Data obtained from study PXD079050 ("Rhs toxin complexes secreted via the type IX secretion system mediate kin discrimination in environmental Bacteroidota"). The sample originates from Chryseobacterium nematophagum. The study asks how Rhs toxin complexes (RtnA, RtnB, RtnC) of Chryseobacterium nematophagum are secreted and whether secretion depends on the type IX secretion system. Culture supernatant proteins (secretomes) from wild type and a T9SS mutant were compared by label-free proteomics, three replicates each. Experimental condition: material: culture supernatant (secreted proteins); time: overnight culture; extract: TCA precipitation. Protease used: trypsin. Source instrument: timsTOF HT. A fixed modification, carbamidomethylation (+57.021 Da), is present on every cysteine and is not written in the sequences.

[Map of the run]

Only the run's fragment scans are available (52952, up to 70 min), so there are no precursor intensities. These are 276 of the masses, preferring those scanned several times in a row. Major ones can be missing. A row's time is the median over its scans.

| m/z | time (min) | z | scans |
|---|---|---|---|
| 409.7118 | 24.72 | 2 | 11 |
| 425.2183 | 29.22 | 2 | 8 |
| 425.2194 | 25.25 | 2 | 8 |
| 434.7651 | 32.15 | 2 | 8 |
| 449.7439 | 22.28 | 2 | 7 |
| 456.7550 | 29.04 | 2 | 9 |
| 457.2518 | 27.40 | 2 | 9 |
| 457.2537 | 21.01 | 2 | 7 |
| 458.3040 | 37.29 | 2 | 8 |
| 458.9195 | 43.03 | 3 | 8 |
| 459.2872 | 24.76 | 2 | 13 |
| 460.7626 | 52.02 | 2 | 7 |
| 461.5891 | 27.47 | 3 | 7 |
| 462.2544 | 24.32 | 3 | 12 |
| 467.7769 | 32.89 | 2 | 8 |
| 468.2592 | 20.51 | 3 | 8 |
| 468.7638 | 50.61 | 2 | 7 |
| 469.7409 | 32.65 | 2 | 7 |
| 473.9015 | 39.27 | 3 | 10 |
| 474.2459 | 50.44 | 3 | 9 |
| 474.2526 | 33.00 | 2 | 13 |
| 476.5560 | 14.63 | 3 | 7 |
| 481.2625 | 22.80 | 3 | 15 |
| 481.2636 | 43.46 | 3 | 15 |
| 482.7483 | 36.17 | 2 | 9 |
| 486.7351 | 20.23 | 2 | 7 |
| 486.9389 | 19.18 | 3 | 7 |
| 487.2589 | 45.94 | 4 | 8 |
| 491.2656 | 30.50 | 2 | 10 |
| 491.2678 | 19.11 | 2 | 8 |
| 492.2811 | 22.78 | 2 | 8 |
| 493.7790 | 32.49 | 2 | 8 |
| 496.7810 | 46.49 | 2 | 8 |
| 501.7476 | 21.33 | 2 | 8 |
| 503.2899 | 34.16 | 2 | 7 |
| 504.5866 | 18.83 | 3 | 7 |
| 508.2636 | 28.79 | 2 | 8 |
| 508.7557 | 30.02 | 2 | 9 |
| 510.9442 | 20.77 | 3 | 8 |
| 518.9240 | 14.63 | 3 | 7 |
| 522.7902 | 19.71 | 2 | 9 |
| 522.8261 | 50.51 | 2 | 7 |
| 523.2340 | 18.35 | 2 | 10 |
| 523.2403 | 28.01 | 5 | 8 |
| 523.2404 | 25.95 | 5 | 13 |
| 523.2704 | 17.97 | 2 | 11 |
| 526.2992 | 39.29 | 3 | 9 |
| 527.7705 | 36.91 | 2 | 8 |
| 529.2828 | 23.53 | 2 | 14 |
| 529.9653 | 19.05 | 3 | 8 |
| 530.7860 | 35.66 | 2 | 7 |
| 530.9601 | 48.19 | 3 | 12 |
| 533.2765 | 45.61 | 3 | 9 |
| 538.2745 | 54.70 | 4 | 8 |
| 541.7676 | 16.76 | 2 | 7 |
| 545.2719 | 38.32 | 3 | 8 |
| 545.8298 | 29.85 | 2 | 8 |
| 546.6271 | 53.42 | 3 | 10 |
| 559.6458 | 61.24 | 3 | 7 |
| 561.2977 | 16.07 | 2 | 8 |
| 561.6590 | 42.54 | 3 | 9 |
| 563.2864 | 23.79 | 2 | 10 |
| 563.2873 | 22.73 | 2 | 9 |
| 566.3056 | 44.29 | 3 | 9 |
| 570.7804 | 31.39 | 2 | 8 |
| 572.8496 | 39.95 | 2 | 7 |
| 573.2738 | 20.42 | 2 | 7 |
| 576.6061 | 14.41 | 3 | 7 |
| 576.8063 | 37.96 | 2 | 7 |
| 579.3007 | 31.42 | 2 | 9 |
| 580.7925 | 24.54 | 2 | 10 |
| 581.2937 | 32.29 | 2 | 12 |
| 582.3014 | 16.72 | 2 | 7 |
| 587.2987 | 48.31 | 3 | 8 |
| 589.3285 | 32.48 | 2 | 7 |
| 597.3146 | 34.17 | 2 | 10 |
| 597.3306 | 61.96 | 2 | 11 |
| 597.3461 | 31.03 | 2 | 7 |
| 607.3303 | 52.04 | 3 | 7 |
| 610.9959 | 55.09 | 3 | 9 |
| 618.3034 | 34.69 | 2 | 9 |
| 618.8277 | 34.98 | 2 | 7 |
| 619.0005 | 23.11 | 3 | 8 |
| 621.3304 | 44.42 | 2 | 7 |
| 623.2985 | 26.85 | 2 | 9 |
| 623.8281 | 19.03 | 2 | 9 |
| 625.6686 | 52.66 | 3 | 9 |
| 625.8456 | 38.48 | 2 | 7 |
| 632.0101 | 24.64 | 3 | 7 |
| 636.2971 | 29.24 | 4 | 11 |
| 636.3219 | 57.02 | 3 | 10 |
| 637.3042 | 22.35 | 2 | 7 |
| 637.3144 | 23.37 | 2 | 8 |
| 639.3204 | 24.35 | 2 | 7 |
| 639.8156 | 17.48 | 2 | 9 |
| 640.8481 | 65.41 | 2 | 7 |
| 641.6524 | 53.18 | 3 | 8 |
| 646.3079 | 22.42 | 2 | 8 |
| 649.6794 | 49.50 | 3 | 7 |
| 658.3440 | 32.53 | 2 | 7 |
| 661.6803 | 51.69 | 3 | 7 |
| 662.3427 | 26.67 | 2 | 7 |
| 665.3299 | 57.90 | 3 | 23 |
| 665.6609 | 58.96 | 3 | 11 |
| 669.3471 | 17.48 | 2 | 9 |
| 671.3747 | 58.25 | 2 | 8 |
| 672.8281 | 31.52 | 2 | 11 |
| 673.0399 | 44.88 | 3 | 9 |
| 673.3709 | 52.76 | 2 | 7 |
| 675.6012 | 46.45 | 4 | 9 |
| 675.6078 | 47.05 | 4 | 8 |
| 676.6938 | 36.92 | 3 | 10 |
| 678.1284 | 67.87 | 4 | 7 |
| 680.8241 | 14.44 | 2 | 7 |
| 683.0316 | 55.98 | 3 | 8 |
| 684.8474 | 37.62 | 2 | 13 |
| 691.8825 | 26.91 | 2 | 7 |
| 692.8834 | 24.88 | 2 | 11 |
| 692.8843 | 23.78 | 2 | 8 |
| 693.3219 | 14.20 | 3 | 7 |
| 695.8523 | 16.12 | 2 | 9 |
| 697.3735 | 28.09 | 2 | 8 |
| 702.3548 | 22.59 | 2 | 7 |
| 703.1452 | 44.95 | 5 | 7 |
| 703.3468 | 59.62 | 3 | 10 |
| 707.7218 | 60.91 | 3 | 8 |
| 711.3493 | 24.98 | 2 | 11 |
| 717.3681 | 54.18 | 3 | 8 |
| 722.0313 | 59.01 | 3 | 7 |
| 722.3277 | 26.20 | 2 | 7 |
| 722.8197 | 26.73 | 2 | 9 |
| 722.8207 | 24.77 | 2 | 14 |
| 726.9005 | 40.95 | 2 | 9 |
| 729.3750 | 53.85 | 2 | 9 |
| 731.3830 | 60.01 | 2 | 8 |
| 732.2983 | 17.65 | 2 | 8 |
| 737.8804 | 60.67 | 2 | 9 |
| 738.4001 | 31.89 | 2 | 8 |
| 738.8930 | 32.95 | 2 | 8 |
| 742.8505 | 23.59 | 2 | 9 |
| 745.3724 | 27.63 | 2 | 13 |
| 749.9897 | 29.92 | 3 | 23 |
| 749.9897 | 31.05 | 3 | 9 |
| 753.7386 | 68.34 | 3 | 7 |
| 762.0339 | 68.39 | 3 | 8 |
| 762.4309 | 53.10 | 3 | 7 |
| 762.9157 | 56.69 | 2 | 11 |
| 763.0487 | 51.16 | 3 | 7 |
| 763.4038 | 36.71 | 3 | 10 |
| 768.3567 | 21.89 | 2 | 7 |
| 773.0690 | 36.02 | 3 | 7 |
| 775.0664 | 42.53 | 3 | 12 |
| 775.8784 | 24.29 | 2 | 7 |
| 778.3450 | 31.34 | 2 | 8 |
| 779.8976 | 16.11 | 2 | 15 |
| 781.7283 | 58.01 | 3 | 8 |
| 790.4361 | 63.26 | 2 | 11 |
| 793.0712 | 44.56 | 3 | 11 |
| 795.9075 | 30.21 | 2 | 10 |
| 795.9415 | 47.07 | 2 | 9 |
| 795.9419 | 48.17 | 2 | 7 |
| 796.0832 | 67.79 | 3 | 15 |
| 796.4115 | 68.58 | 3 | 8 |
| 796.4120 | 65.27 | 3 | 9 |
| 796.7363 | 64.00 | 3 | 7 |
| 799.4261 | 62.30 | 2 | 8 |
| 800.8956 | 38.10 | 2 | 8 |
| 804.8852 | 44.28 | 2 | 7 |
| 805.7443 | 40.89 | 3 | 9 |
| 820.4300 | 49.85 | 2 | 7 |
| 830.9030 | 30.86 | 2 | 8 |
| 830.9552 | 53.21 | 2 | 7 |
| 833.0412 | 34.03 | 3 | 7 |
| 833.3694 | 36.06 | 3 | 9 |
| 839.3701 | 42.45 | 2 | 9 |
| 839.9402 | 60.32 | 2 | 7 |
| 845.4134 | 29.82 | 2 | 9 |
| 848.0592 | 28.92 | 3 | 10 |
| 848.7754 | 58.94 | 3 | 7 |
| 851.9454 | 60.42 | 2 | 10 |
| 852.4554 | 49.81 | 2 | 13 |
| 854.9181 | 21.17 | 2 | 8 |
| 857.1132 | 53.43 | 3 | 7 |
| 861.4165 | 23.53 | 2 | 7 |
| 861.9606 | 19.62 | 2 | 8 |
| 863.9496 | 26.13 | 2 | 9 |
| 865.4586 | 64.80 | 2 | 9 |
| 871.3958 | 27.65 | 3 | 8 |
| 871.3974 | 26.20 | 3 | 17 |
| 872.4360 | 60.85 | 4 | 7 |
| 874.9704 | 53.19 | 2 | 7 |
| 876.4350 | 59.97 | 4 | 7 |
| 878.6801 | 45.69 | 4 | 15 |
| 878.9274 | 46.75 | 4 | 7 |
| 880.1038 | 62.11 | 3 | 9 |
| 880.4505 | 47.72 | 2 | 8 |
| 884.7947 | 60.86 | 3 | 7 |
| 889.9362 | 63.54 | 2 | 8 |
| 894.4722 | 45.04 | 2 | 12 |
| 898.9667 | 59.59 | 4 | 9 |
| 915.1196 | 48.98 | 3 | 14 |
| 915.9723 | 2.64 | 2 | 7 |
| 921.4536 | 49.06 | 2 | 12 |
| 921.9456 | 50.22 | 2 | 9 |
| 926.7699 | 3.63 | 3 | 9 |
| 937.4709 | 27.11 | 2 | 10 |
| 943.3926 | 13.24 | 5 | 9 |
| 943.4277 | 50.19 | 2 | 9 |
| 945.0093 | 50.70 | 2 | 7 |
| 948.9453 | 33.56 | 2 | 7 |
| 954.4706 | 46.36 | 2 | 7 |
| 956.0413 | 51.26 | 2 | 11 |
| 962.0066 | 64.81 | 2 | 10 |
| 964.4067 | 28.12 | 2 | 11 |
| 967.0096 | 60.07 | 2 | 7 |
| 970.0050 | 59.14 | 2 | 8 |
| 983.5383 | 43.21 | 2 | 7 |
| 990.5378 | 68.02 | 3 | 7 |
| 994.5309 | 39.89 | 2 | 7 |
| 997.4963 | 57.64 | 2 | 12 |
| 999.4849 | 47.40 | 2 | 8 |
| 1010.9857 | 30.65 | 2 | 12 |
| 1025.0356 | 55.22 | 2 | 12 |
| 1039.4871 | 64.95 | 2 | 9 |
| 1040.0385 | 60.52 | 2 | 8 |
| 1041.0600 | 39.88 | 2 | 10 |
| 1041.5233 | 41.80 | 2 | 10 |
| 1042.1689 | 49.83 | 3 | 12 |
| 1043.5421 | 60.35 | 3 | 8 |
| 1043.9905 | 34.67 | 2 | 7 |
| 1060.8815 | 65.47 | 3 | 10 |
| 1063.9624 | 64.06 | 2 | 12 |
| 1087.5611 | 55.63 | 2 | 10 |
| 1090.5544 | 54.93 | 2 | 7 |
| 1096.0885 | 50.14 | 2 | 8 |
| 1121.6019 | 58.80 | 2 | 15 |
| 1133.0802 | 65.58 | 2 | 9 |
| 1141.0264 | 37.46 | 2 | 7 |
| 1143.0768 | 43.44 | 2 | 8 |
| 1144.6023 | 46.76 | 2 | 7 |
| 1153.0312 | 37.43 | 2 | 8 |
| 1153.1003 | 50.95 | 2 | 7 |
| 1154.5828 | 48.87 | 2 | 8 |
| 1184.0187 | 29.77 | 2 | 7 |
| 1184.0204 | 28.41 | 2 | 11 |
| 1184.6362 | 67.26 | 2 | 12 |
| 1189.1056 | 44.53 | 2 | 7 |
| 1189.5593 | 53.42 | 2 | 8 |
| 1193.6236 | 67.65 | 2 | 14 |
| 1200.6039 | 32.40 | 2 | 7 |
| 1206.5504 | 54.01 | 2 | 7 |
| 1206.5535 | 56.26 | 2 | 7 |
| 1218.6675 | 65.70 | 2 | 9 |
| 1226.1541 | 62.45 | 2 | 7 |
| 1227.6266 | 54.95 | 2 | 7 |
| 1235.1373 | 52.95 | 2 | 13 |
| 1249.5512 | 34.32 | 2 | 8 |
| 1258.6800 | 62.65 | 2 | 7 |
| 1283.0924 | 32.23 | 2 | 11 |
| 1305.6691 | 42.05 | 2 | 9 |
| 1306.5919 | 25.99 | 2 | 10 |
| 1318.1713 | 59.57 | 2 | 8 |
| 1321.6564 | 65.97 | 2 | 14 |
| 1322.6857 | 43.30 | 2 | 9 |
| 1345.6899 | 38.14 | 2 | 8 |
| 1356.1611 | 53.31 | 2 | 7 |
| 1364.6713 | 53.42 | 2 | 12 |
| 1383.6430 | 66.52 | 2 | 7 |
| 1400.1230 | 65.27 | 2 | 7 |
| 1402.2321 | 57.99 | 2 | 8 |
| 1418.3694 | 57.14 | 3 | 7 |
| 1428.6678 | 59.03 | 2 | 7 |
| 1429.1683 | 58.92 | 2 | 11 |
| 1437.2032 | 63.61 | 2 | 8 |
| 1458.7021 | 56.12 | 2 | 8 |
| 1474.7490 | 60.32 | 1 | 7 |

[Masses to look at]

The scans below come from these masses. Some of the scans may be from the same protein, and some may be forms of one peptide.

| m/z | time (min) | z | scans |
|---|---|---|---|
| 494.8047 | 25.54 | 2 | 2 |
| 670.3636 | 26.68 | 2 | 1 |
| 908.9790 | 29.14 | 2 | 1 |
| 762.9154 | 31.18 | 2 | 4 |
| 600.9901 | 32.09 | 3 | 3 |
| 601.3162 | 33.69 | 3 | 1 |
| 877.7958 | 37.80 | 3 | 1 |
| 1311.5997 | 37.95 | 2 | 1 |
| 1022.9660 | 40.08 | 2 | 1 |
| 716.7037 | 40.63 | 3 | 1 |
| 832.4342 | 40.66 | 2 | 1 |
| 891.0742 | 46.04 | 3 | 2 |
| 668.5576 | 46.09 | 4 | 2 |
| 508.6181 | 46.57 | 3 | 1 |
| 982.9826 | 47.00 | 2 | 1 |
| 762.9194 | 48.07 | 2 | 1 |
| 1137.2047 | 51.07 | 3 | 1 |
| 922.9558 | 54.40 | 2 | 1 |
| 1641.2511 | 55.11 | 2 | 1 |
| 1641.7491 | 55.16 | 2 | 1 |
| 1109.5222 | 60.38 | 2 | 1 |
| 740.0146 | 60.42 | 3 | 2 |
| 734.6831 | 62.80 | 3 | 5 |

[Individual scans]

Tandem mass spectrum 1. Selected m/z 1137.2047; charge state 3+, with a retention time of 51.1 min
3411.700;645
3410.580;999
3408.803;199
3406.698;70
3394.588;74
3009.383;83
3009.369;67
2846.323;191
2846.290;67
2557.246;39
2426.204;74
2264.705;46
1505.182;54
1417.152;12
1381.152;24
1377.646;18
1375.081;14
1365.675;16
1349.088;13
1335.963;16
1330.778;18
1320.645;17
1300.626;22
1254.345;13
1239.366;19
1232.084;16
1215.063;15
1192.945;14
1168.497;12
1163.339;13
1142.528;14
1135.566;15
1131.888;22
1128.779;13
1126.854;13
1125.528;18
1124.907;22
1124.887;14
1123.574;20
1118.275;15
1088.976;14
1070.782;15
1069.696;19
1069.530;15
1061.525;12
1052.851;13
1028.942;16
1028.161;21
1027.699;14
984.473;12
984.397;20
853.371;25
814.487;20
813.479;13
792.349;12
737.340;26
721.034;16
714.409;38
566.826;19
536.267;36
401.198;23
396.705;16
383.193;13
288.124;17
Leading candidate: EGTLYSSDMPYLDQDGDQYVGYVVPDNLKK 90%
From: Class I SAM-dependent methyltransferase (D1632_03440, A0A3M7LFZ7)
Peak annotations: {"288.124": "b(3)", "383.193": "b(4)-H2O", "401.198": "b(4)", "566.826": "y(10)^2+", "714.409": "y(6)", "813.479": "y(7)", "853.371": "b(8)", "984.397": "b(9)", "1505.182": "y(26)^2+", "2426.204": "y(21)", "2557.246": "y(22)", "2846.323": "y(25)", "3009.383": "y(26)"}

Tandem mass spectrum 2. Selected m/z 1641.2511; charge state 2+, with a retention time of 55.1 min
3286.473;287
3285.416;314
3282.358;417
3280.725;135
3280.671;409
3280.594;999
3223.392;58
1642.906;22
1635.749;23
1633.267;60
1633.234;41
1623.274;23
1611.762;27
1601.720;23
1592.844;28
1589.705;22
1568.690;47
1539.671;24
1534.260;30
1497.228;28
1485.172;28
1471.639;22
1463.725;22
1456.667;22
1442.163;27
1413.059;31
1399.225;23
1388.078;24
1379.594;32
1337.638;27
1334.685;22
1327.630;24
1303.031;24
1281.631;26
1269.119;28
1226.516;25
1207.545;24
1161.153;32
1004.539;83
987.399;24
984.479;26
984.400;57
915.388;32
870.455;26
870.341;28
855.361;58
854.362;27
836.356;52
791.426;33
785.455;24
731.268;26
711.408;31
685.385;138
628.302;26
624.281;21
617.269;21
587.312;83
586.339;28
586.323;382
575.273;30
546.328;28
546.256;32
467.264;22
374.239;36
Leading candidate: EGTLYSSDMPYLDQDGDQYVGYVVPDNLK 60%
From: Class I SAM-dependent methyltransferase (D1632_03440, A0A3M7LFZ7), if the peptide is right
Peak annotations: {"374.239": "y(3)", "546.256": "b(5)-H2O", "586.323": "y(5)", "685.385": "y(6)", "984.400": "b(9)", "1004.539": "y(9)", "1226.516": "b(11)-H2O"}

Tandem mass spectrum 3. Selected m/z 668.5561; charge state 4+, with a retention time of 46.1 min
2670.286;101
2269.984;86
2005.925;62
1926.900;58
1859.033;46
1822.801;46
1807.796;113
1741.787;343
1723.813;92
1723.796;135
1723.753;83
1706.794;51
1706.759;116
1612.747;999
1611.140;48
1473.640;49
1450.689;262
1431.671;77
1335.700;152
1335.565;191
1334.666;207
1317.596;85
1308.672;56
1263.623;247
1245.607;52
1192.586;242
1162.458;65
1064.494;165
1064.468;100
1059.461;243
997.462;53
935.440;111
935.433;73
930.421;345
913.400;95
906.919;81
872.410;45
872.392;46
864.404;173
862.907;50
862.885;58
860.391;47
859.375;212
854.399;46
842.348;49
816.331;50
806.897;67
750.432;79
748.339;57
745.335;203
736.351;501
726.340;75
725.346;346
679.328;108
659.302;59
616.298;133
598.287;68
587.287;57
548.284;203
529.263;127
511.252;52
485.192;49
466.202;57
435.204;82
Leading candidate: DKGDLSENAEYDAAKEAQGMLEMR 99%
From: Transcription elongation factor GreA (greA, A0A3M7LEQ0)
Peak annotations: {"435.204": "y(3)", "511.252": "b(5)-H2O", "529.263": "b(5)", "548.284": "y(4)", "598.287": "b(6)-H2O", "616.298": "b(6)", "679.328": "y(5)", "725.346": "y(13)^2+", "736.351": "y(6)", "745.335": "b(7)", "842.348": "b(8)-NH3", "859.375": "b(8)", "862.885": "y(15)-NH3^2+", "864.404": "y(7)", "906.919": "y(16)^2+", "913.400": "b(9)-NH3", "930.421": "b(9)", "935.440": "y(8)", "1059.461": "b(10)", "1064.494": "y(9)", "1192.586": "y(10)", "1245.607": "y(11)-H2O", "1263.623": "y(11)", "1334.666": "y(12)", "1431.671": "y(13)-H2O", "1612.747": "y(14)", "1723.796": "y(15)-H2O", "1741.787": "y(15)", "1807.796": "b(17)", "1926.900": "y(17)"}

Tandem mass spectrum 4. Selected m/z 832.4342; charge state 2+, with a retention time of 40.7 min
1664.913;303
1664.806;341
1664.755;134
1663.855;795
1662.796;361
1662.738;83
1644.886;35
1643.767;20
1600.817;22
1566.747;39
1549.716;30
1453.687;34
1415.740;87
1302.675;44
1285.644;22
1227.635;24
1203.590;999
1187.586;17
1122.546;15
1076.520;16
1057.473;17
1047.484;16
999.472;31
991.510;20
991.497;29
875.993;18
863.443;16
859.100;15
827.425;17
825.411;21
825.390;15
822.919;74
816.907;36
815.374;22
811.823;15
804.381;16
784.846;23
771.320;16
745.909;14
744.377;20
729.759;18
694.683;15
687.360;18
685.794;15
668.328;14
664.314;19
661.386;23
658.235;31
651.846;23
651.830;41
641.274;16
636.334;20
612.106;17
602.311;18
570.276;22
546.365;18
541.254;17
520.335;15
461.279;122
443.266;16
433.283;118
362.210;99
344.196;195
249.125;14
Leading candidate: FTLVPDNESDLKTGK 99%
From: Transcription elongation factor GreA (greA, A0A3M7LEQ0)
Peak annotations: {"249.125": "b(2)", "344.196": "b(3)-H2O", "362.210": "b(3)", "433.283": "y(4)", "443.266": "b(4)-H2O", "461.279": "b(4)", "546.365": "y(5)", "651.830": "y(12)^2+", "658.235": "internal PDNESD", "661.386": "y(6)", "991.510": "y(9)", "1203.590": "y(11)", "1285.644": "y(12)-NH3", "1302.675": "y(12)", "1415.740": "y(13)", "1663.855": "precursor"}

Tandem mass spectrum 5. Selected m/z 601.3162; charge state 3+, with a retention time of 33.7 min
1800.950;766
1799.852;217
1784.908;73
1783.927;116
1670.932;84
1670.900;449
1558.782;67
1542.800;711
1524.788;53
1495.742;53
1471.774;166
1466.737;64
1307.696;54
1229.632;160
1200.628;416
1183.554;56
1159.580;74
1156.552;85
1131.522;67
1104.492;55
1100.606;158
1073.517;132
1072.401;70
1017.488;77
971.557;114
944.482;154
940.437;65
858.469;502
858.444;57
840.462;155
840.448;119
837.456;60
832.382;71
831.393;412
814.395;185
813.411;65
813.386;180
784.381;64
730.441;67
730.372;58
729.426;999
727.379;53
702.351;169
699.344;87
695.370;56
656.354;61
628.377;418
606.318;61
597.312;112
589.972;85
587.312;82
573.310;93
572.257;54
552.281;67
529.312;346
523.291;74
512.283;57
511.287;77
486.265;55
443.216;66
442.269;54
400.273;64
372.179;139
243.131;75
Leading candidate: MKAELEQ(+0.98)LETVERPK 99%
From: Transcription elongation factor GreA (greA, A0A3M7LEQ0)
Peak annotations: {"372.179": "internal ELE", "400.273": "y(3)", "442.269": "internal KAEL", "443.216": "internal AELE", "486.265": "internal TVER", "512.283": "y(4)-NH3", "529.312": "y(4)", "573.310": "b(5)", "606.318": "y(10)-H2O^2+", "628.377": "y(5)", "702.351": "b(6)", "727.379": "y(12)-H2O^2+", "729.426": "y(6)", "813.386": "b(7)-H2O", "814.395": "b(7)-H2O isotope", "831.393": "b(7)", "840.462": "y(7)-H2O", "858.469": "y(7)", "944.482": "b(8)", "971.557": "y(8)", "1073.517": "b(9)", "1100.606": "y(9)", "1156.552": "b(10)-H2O", "1229.632": "y(10)", "1471.774": "y(12)", "1524.788": "y(13)-H2O", "1542.800": "y(13)", "1558.782": "b(13)", "1670.900": "y(14)"}

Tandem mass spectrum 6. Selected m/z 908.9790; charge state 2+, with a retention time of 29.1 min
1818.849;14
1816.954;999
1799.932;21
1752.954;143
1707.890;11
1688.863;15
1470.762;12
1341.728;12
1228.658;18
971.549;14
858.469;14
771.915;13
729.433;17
Compared with scan 5, this peptide measures about 15.02 Da heavier. Recurring here: scan 5's y(6), y(7) and y(8).
Leading candidate: M(+15.99)KAELEQLETVERPK 90%
From: Transcription elongation factor GreA (greA, A0A3M7LEQ0)
Peak annotations: {"729.433": "y(6)", "858.469": "y(7)", "971.549": "y(8)", "1228.658": "y(10)", "1341.728": "y(11)", "1470.762": "y(12)", "1816.954": "precursor"}

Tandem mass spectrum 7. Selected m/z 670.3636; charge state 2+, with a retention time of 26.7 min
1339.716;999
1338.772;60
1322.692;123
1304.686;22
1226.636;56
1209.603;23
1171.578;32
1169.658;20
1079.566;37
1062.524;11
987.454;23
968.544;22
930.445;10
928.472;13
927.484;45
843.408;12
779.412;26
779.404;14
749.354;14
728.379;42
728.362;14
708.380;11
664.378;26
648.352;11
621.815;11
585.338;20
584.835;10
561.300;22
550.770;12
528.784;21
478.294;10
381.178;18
Leading candidate: LFGKDATEFRR 90%
From: Class I SAM-dependent methyltransferase (D1632_03440, A0A3M7LFZ7)
Peak annotations: {"478.294": "y(3)", "561.300": "b(5)", "708.380": "y(5)", "779.412": "y(6)", "1062.524": "y(9)-NH3", "1079.566": "y(9)", "1209.603": "y(10)-NH3", "1226.636": "y(10)", "1339.716": "precursor"}

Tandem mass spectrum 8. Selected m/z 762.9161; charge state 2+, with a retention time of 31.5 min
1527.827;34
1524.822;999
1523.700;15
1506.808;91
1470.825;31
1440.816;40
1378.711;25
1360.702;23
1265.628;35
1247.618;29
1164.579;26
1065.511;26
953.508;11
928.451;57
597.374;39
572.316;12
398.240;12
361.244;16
Leading candidate: not identified

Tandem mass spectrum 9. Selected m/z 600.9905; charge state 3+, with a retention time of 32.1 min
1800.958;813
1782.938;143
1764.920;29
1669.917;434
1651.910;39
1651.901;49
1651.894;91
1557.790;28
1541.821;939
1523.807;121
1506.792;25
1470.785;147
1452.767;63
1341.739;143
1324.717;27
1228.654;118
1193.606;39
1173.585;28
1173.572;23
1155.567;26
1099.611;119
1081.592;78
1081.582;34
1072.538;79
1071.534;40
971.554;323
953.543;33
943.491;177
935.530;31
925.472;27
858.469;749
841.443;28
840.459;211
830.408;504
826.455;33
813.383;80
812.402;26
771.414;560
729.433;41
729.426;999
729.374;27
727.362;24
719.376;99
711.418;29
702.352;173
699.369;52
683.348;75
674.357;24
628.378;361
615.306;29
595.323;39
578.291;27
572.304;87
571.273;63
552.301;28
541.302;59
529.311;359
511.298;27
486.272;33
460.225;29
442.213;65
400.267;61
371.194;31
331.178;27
Relative to scan 5, the neutral mass is about 0.98 Da lighter. The peaks in common include scan 5's b(6), y(3), y(4), y(5), y(6), y(7) and y(8). Moved by the same mass: that scan's b(7) to 830.408, b(8) to 943.491, b(9) to 1072.538, b(13) to 1557.790, y(9) to 1099.611.
Leading candidate: MKAELEQLETVERPK 99%
From: Transcription elongation factor GreA (greA, A0A3M7LEQ0)
Peak annotations: {"331.178": "b(3)", "371.194": "internal LEQ", "400.267": "y(3)", "442.213": "b(4)-H2O", "460.225": "b(4)", "486.272": "internal TVER", "511.298": "y(4)-H2O", "529.311": "y(4)", "541.302": "y(9)-H2O^2+", "578.291": "b(10)-H2O^2+", "628.378": "y(5)", "674.357": "a(6)", "702.352": "b(6)", "711.418": "y(6)-H2O", "729.426": "y(6)", "771.414": "y(13)^2+", "812.402": "b(7)-H2O", "813.383": "b(7)-NH3", "826.455": "y(14)-H2O^2+", "830.408": "b(7)", "840.459": "y(7)-H2O", "841.443": "y(7)-NH3", "858.469": "y(7)", "943.491": "b(8)", "953.543": "y(8)-H2O", "971.554": "y(8)", "1072.538": "b(9)", "1081.592": "y(9)-H2O", "1099.611": "y(9)", "1155.567": "b(10)-H2O", "1173.585": "b(10)", "1228.654": "y(10)", "1324.717": "y(11)-NH3", "1341.739": "y(11)", "1452.767": "y(12)-H2O", "1470.785": "y(12)", "1523.807": "y(13)-H2O", "1541.821": "y(13)", "1557.790": "b(13)", "1651.901": "y(14)-H2O", "1669.917": "y(14)", "1800.958": "precursor"}

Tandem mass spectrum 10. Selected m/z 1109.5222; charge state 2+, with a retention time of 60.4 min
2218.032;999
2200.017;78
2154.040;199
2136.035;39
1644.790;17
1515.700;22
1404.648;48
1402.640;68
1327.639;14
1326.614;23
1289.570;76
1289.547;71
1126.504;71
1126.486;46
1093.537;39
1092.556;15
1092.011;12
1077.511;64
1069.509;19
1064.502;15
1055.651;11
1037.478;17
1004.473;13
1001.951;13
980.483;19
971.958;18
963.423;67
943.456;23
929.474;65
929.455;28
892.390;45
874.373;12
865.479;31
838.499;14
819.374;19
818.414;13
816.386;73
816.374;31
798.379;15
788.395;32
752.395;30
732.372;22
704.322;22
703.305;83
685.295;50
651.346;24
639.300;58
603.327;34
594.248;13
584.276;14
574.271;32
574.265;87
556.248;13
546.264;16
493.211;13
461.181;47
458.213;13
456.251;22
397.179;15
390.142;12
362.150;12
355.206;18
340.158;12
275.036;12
Leading candidate: M(+15.99)GGAGALELIYYACEFTHAK 99%
From: Class I SAM-dependent methyltransferase (D1632_03440, A0A3M7LFZ7)
Peak annotations: {"355.206": "y(3)", "362.150": "a(5)", "390.142": "b(5)", "397.179": "b(6)-CH4SO", "456.251": "y(4)", "461.181": "b(6)", "546.264": "a(7)", "556.248": "b(7)-H2O", "574.265": "b(7)", "603.327": "y(5)", "685.295": "b(8)-H2O", "703.305": "b(8)", "732.372": "y(6)", "752.395": "b(9)-CH4SO", "788.395": "a(9)", "798.379": "b(9)-H2O", "816.386": "b(9)", "865.479": "b(10)-CH4SO", "874.373": "y(7)-H2O", "892.390": "y(7)", "929.474": "b(10)", "943.456": "y(16)^2+", "963.423": "y(8)", "1077.511": "precursor-CH4SO^2+", "1092.556": "b(11)", "1126.504": "y(9)", "1289.570": "y(10)", "1326.614": "b(13)", "1402.640": "y(11)", "1515.700": "y(12)", "1644.790": "y(13)", "2218.032": "precursor"}

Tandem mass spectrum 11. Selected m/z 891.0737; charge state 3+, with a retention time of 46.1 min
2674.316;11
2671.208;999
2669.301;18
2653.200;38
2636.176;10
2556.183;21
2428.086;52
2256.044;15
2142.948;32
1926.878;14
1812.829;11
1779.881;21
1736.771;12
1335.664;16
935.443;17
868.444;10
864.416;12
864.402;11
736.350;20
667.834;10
Same neutral mass as scan 3, at another charge and at about the same time. Recurring here: scan 3's y(6), y(7), y(8) and y(17).
Leading candidate: DKGDLSENAEYDAAKEAQGMLEMR 90%
From: Transcription elongation factor GreA (greA, A0A3M7LEQ0)
Peak annotations: {"667.834": "y(12)^2+", "736.350": "y(6)", "864.402": "y(7)", "935.443": "y(8)", "1736.771": "b(16)", "1812.829": "y(16)", "1926.878": "y(17)", "2142.948": "y(19)", "2256.044": "y(20)", "2428.086": "y(22)", "2556.183": "y(23)", "2671.208": "precursor"}

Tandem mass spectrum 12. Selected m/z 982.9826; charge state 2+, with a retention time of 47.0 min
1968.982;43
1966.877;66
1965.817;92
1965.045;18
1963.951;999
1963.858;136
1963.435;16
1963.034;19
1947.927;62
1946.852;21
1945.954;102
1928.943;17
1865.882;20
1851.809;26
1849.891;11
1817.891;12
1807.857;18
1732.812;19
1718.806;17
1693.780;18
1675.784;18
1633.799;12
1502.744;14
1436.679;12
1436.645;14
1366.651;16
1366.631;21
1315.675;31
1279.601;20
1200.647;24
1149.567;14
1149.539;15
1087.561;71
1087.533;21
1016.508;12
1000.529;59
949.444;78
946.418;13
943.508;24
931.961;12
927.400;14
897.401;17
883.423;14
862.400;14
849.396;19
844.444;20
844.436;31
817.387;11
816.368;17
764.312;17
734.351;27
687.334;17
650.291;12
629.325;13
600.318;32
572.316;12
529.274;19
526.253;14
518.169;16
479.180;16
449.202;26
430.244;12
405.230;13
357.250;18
Leading candidate: TGLWAASESISQEEAVMR 90%
From: Class I SAM-dependent methyltransferase (D1632_03440, A0A3M7LFZ7)
Peak annotations: {"405.230": "y(3)", "529.274": "b(5)", "600.318": "b(6)", "687.334": "b(7)", "734.351": "y(6)", "862.400": "y(7)", "949.444": "y(8)", "1016.508": "b(10)", "1149.567": "y(10)", "1436.679": "y(13)", "1675.784": "y(15)-H2O", "1693.780": "y(15)"}

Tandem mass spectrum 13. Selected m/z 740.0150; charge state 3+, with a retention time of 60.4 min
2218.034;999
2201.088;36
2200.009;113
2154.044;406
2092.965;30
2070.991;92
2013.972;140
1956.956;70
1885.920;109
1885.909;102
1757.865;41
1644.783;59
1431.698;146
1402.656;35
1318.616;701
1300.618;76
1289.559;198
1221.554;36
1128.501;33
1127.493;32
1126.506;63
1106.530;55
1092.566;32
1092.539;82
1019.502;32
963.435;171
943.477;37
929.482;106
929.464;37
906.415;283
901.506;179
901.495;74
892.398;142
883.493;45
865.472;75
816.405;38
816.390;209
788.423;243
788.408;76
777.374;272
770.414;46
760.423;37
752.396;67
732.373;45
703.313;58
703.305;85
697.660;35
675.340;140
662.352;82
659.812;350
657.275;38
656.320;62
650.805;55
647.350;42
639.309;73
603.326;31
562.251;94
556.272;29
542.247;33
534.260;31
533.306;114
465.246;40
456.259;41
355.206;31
The same neutral mass as scan 10, at another charge and at about the same time. Shared peaks include that scan's y(6), y(7), y(8), y(9), y(10), y(11), y(13) and y(16)^2+.
Leading candidate: M(+15.99)GGAGALELIYYACEFTHAK 99%
From: Class I SAM-dependent methyltransferase (D1632_03440, A0A3M7LFZ7)
Peak annotations: {"355.206": "y(3)", "456.259": "y(4)", "603.326": "y(5)", "639.309": "b(8)-CH4SO", "703.305": "b(8)", "732.373": "y(6)", "752.396": "b(9)-CH4SO", "816.390": "b(9)", "892.398": "y(7)", "929.482": "b(10)", "943.477": "y(16)^2+", "963.435": "y(8)", "1092.539": "b(11)", "1126.506": "y(9)", "1289.559": "y(10)", "1402.656": "y(11)", "1644.783": "y(13)", "1757.865": "y(14)", "1885.920": "y(16)", "1956.956": "y(17)", "2013.972": "y(18)", "2070.991": "y(19)", "2218.034": "precursor"}

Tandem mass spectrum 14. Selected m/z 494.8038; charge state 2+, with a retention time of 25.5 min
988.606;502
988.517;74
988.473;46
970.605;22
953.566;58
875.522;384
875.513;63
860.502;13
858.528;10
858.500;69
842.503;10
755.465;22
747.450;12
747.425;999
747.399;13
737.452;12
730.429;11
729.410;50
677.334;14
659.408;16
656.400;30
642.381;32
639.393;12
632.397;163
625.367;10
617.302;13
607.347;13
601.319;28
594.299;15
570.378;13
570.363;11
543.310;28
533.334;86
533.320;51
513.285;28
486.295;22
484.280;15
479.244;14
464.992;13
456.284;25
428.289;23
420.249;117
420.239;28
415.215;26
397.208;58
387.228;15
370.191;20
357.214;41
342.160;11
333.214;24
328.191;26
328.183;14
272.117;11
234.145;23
Leading candidate: LKDVISVSK 99%
From: Transcription elongation factor GreA (greA, A0A3M7LEQ0)
Peak annotations: {"234.145": "y(2)", "333.214": "y(3)", "357.214": "b(3)", "420.249": "y(4)", "428.289": "a(4)", "456.284": "b(4)", "486.295": "precursor-NH3^2+", "533.334": "y(5)", "632.397": "y(6)", "656.400": "b(6)", "729.410": "y(7)-H2O", "737.452": "b(7)-H2O", "747.425": "y(7)", "755.465": "b(7)", "842.503": "b(8)", "858.500": "y(8)-NH3", "875.522": "y(8)", "988.606": "precursor"}

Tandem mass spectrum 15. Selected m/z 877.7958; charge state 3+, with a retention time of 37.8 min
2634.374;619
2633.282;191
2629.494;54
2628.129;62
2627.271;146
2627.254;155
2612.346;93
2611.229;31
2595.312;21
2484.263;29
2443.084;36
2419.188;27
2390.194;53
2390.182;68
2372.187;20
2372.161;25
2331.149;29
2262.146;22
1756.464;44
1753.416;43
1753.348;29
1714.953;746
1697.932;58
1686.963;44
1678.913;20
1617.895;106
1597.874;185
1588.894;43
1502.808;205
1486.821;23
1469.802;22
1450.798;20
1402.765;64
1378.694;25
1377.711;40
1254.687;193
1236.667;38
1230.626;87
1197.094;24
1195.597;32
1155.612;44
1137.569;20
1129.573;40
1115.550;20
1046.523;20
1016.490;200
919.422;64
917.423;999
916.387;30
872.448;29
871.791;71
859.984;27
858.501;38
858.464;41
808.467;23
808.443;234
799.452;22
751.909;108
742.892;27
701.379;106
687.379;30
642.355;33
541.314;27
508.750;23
Leading candidate: LKNNATKQEQVFTLVPDNESDLK 90%
From: Transcription elongation factor GreA (greA, A0A3M7LEQ0)
Peak annotations: {"508.750": "y(9)^2+", "541.314": "b(5)", "642.355": "b(6)", "701.379": "b(12)^2+", "742.892": "b(13)-H2O^2+", "751.909": "b(13)^2+", "808.443": "b(14)^2+", "871.791": "precursor-H2O^3+", "917.423": "y(8)", "1016.490": "y(9)", "1129.573": "y(10)", "1155.612": "b(10)", "1195.597": "y(21)^2+", "1230.626": "y(11)", "1236.667": "b(11)-H2O", "1254.687": "b(11)", "1377.711": "y(12)", "1502.808": "b(13)", "1597.874": "b(14)-H2O", "1686.963": "a(15)", "1697.932": "b(15)-NH3", "1714.953": "b(15)", "2372.161": "b(21)", "2390.182": "y(21)"}

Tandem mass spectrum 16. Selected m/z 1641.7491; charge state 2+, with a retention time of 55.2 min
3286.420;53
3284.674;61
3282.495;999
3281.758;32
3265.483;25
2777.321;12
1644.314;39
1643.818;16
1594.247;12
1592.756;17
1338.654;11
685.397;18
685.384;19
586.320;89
Leading candidate: EGTLYSSDMPYLDQDGDQYVGYVVPDNLK picked at isotope +1 50%
From: Class I SAM-dependent methyltransferase (D1632_03440, A0A3M7LFZ7), if the peptide is right
Peak annotations: {"586.320": "y(5)", "685.384": "y(6)"}

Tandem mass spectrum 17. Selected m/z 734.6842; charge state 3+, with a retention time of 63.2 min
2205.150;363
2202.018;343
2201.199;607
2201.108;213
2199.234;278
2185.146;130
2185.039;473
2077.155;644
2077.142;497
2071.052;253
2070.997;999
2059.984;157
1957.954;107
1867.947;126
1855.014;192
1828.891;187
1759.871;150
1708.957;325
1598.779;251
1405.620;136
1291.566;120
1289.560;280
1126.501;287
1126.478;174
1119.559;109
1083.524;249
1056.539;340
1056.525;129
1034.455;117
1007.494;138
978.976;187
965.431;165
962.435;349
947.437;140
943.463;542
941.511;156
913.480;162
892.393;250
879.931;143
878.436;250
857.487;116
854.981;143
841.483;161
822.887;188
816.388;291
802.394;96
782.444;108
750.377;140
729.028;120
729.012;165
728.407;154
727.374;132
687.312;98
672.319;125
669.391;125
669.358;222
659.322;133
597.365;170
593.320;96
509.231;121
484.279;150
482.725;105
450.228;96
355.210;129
Compared with scan 13, the neutral mass is about 15.99 Da lighter. Recurring here: scan 13's y(3), y(7), y(9), y(10), y(16)^2+ and y(19). Moved by the same mass: that scan's b(8) to 687.312, b(10) to 913.480.
Leading candidate: MGGAGALELIYYACEFTHAK 99%
From: Class I SAM-dependent methyltransferase (D1632_03440, A0A3M7LFZ7)
Peak annotations: {"355.210": "y(3)", "659.322": "a(8)", "687.312": "b(8)", "729.012": "precursor-NH3^3+", "822.887": "y(13)^2+", "892.393": "y(7)", "913.480": "b(10)", "943.463": "y(16)^2+", "978.976": "y(17)^2+", "1007.494": "y(18)^2+", "1126.501": "y(9)", "1289.560": "y(10)", "1828.891": "y(15)", "2070.997": "y(19)"}

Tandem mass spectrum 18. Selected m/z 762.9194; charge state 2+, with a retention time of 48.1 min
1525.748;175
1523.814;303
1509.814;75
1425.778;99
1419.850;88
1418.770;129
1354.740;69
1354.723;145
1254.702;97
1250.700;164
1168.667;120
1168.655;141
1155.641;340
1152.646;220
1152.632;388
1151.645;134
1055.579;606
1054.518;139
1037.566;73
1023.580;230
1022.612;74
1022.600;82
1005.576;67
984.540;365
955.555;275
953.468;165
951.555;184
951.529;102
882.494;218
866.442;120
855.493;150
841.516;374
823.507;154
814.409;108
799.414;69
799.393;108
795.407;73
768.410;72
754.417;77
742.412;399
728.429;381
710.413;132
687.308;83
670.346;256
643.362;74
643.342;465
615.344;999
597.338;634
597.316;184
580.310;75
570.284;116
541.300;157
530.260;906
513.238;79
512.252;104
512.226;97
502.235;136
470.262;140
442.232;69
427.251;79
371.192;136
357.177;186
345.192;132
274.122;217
Leading candidate: AVGEIAEIVLPN(+0.98)GNK 65% / AVGEIAEIVLPNGN(+0.98)K 30%
Same sequence; the site is what is uncertain.
From: Transcription elongation factor GreA (greA, A0A3M7LEQ0)
Peak annotations (top candidate): {"357.177": "b(4)", "371.192": "internal GEIA", "470.262": "b(5)", "513.238": "y(5)-NH3", "530.260": "y(5)", "541.300": "b(6)", "643.342": "y(6)", "670.346": "b(7)", "742.412": "y(7)", "855.493": "y(8)", "882.494": "b(9)", "984.540": "y(9)", "1037.566": "y(10)-H2O", "1055.579": "y(10)", "1151.645": "y(11)-NH3", "1168.655": "y(11)", "1354.723": "y(13)"}

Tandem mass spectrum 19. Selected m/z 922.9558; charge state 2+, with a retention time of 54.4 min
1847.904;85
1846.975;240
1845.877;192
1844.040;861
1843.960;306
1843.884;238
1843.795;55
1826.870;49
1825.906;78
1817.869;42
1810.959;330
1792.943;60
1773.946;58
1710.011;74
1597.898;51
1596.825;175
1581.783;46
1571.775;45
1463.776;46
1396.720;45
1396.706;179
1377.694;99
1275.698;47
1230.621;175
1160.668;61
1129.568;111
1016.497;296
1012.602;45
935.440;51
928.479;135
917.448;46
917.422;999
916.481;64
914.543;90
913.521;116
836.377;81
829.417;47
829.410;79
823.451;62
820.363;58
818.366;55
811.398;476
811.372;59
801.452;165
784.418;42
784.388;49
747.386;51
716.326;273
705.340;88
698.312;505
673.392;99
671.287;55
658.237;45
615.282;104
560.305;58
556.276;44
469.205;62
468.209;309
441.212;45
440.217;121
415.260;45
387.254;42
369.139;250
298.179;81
Relative to scan 15, the neutral mass is about 786.47 Da lighter. Shared peaks include that scan's y(8), y(9), y(10), y(11) and y(12). Shifted by that mass: scan 15's b(10) to 369.139 (b(3) here), b(11) to 468.209 (b(4) here), b(13) to 716.326 (b(6) here), b(15) to 928.479 (b(8) here).
Leading candidate: (-17.03)-QEQVFTLVPDNESDLK 99%
From: Transcription elongation factor GreA (greA, A0A3M7LEQ0)
Peak annotations: {"369.139": "b(3)", "440.217": "a(4)", "468.209": "b(4)", "615.282": "b(5)", "658.237": "internal PDNESD", "698.312": "b(6)-H2O", "705.340": "y(6)", "716.326": "b(6)", "811.398": "b(7)-H2O", "820.363": "y(7)", "829.410": "b(7)", "917.422": "y(8)", "928.479": "b(8)", "1016.497": "y(9)", "1129.568": "y(10)", "1230.621": "y(11)", "1377.694": "y(12)"}

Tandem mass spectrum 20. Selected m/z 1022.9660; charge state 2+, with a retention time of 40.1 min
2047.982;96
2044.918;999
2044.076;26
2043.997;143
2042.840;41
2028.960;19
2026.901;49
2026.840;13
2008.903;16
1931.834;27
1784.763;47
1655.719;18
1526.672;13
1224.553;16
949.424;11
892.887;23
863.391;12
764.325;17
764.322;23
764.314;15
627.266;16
Leading candidate: IFEENSTFDVVHYDSDK 90%
From: Class I SAM-dependent methyltransferase (D1632_03440, A0A3M7LFZ7)
Peak annotations: {"627.266": "y(5)", "764.322": "y(6)", "863.391": "y(7)", "892.887": "y(15)^2+", "1224.553": "y(10)", "1526.672": "y(13)", "1655.719": "y(14)", "1784.763": "y(15)", "1931.834": "y(16)", "2044.918": "precursor"}

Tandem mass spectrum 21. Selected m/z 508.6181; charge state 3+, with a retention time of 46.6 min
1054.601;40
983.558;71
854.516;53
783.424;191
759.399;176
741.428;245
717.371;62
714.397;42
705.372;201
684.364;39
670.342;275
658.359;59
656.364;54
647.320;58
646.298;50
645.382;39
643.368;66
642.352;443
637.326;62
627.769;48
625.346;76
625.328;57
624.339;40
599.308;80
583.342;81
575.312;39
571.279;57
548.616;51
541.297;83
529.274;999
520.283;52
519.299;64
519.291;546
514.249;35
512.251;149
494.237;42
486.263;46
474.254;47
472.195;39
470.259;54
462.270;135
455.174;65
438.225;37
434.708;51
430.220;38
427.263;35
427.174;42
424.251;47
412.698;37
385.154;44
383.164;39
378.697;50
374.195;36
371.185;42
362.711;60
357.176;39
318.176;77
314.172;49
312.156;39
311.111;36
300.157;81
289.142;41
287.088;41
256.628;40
Leading candidate: AVGEIAEIVLPNGNK 99%
From: Transcription elongation factor GreA (greA, A0A3M7LEQ0)
Peak annotations: {"256.628": "y(5)-NH3^2+", "300.157": "internal GEI", "314.172": "internal EIA", "318.176": "y(3)", "357.176": "b(4)", "470.259": "b(5)", "512.251": "y(5)-NH3", "519.291": "y(10)-NH3^2+", "529.274": "y(5)", "541.297": "b(6)", "625.328": "y(6)-NH3", "642.352": "y(6)", "670.342": "b(7)", "741.428": "y(7)", "783.424": "b(8)", "854.516": "y(8)", "983.558": "y(9)", "1054.601": "y(10)"}

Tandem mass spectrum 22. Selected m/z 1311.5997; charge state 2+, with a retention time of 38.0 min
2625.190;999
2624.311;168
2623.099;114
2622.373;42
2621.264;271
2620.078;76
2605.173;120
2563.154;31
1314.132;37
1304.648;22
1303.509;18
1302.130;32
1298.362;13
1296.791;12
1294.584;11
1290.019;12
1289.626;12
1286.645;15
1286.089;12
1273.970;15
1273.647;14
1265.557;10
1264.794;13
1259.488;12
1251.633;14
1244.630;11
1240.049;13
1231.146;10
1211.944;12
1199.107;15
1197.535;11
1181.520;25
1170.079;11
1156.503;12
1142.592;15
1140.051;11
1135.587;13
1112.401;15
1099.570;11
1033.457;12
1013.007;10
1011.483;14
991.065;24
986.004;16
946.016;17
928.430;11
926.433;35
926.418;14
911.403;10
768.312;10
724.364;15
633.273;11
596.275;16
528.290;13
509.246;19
Leading candidate: IFEENSTFDVVHYDSDKSYNGR 60%
From: Class I SAM-dependent methyltransferase (D1632_03440, A0A3M7LFZ7), if the peptide is right
Peak annotations: {"509.246": "y(4)", "596.275": "y(5)", "724.364": "y(6)", "926.433": "y(8)", "1181.520": "y(20)^2+"}

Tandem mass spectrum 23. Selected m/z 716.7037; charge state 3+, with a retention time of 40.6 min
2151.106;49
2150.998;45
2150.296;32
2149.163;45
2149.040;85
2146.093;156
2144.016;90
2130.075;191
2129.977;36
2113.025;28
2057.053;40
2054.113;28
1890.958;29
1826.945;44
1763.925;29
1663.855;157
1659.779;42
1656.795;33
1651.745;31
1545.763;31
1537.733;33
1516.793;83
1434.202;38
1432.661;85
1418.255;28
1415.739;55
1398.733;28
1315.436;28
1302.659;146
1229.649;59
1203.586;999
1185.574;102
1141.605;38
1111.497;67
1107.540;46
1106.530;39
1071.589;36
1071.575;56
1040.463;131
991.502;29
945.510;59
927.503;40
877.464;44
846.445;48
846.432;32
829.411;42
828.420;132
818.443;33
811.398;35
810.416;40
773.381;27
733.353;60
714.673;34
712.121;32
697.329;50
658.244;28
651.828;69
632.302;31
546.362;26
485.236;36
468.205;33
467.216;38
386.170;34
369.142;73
Compared with scan 4, this peptide measures about 484.24 Da heavier. Shared peaks include scan 4's y(5), y(9), y(11), y(12), y(12)^2+ and y(13). Moved by the same mass: scan 4's b(2) to 733.353 (b(6) here), b(3) to 846.432 (b(7) here), b(4) to 945.510 (b(8) here).
Leading candidate: QEQVFTLVPDNESDLKTGK 99%
From: Transcription elongation factor GreA (greA, A0A3M7LEQ0)
Peak annotations: {"369.142": "b(3)-NH3", "386.170": "b(3)", "467.216": "b(4)-H2O", "468.205": "b(4)-NH3", "485.236": "b(4)", "546.362": "y(5)", "632.302": "b(5)", "651.828": "y(12)^2+", "733.353": "b(6)", "818.443": "a(7)", "828.420": "b(7)-H2O", "829.411": "b(7)-NH3", "846.432": "b(7)", "877.464": "y(8)", "927.503": "b(8)-H2O", "945.510": "b(8)", "991.502": "y(9)", "1106.530": "y(10)", "1107.540": "y(10) isotope", "1185.574": "y(11)-H2O", "1203.586": "y(11)", "1302.659": "y(12)", "1398.733": "y(13)-NH3", "1415.739": "y(13)", "1516.793": "y(14)", "1663.855": "y(15)", "1890.958": "y(17)"}

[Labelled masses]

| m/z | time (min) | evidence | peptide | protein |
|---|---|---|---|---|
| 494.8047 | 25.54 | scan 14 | LKDVISVSK | greA |
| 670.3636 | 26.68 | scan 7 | LFGKDATEFRR | Class I SAM-dependent methyltransferase (A0A3M7LFZ7) |
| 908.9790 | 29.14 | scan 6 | M(+15.99)KAELEQLETVERPK | greA |
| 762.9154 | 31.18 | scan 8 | unassigned | - |
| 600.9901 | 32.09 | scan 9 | MKAELEQLETVERPK | greA |
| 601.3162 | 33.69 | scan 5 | MKAELEQ(+0.98)LETVERPK | greA |
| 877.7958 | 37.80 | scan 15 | LKNNATKQEQVFTLVPDNESDLK | greA |
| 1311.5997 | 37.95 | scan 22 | IFEENSTFDVVHYDSDKSYNGR (uncertain) | Class I SAM-dependent methyltransferase (A0A3M7LFZ7), if the peptide is right |
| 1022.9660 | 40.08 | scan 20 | IFEENSTFDVVHYDSDK | Class I SAM-dependent methyltransferase (A0A3M7LFZ7) |
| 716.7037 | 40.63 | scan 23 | QEQVFTLVPDNESDLKTGK | greA |
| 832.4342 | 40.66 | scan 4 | FTLVPDNESDLKTGK | greA |
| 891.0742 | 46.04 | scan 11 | DKGDLSENAEYDAAKEAQGMLEMR | greA |
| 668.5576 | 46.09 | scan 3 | DKGDLSENAEYDAAKEAQGMLEMR | greA |
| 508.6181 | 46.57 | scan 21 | AVGEIAEIVLPNGNK | greA |
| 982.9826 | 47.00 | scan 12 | TGLWAASESISQEEAVMR | Class I SAM-dependent methyltransferase (A0A3M7LFZ7) |
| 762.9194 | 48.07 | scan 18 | AVGEIAEIVLPN(+0.98)GNK (site uncertain) | greA |
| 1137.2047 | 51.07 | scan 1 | EGTLYSSDMPYLDQDGDQYVGYVVPDNLKK | Class I SAM-dependent methyltransferase (A0A3M7LFZ7) |
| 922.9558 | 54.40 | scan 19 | (-17.03)-QEQVFTLVPDNESDLK | greA |
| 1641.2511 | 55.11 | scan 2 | EGTLYSSDMPYLDQDGDQYVGYVVPDNLK (uncertain) | Class I SAM-dependent methyltransferase (A0A3M7LFZ7), if the peptide is right |
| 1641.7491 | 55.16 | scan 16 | EGTLYSSDMPYLDQDGDQYVGYVVPDNLK picked at isotope +1 (uncertain) | Class I SAM-dependent methyltransferase (A0A3M7LFZ7), if the peptide is right |
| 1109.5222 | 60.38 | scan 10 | M(+15.99)GGAGALELIYYACEFTHAK | Class I SAM-dependent methyltransferase (A0A3M7LFZ7) |
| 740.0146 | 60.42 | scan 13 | M(+15.99)GGAGALELIYYACEFTHAK | Class I SAM-dependent methyltransferase (A0A3M7LFZ7) |
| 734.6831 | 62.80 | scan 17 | MGGAGALELIYYACEFTHAK | Class I SAM-dependent methyltransferase (A0A3M7LFZ7) |

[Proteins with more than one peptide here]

- Scans 1, 7, 10, 12, 13, 17 and 20: 5 peptides of Class I SAM-dependent methyltransferase (D1632_03440, A0A3M7LFZ7). These scans cover residues 45-73, 93-112, 136-165 and 181-197 of its 256 residues. Scans 2, 16 and 22 may belong here too.
- Scans 3, 4, 5, 6, 9, 11, 14, 15, 18, 19, 21 and 23: 8 peptides of Transcription elongation factor GreA (greA, A0A3M7LEQ0). These scans cover residues 13-27, 37-60, 64-72, 92-117 and 132-146 of its 156 residues.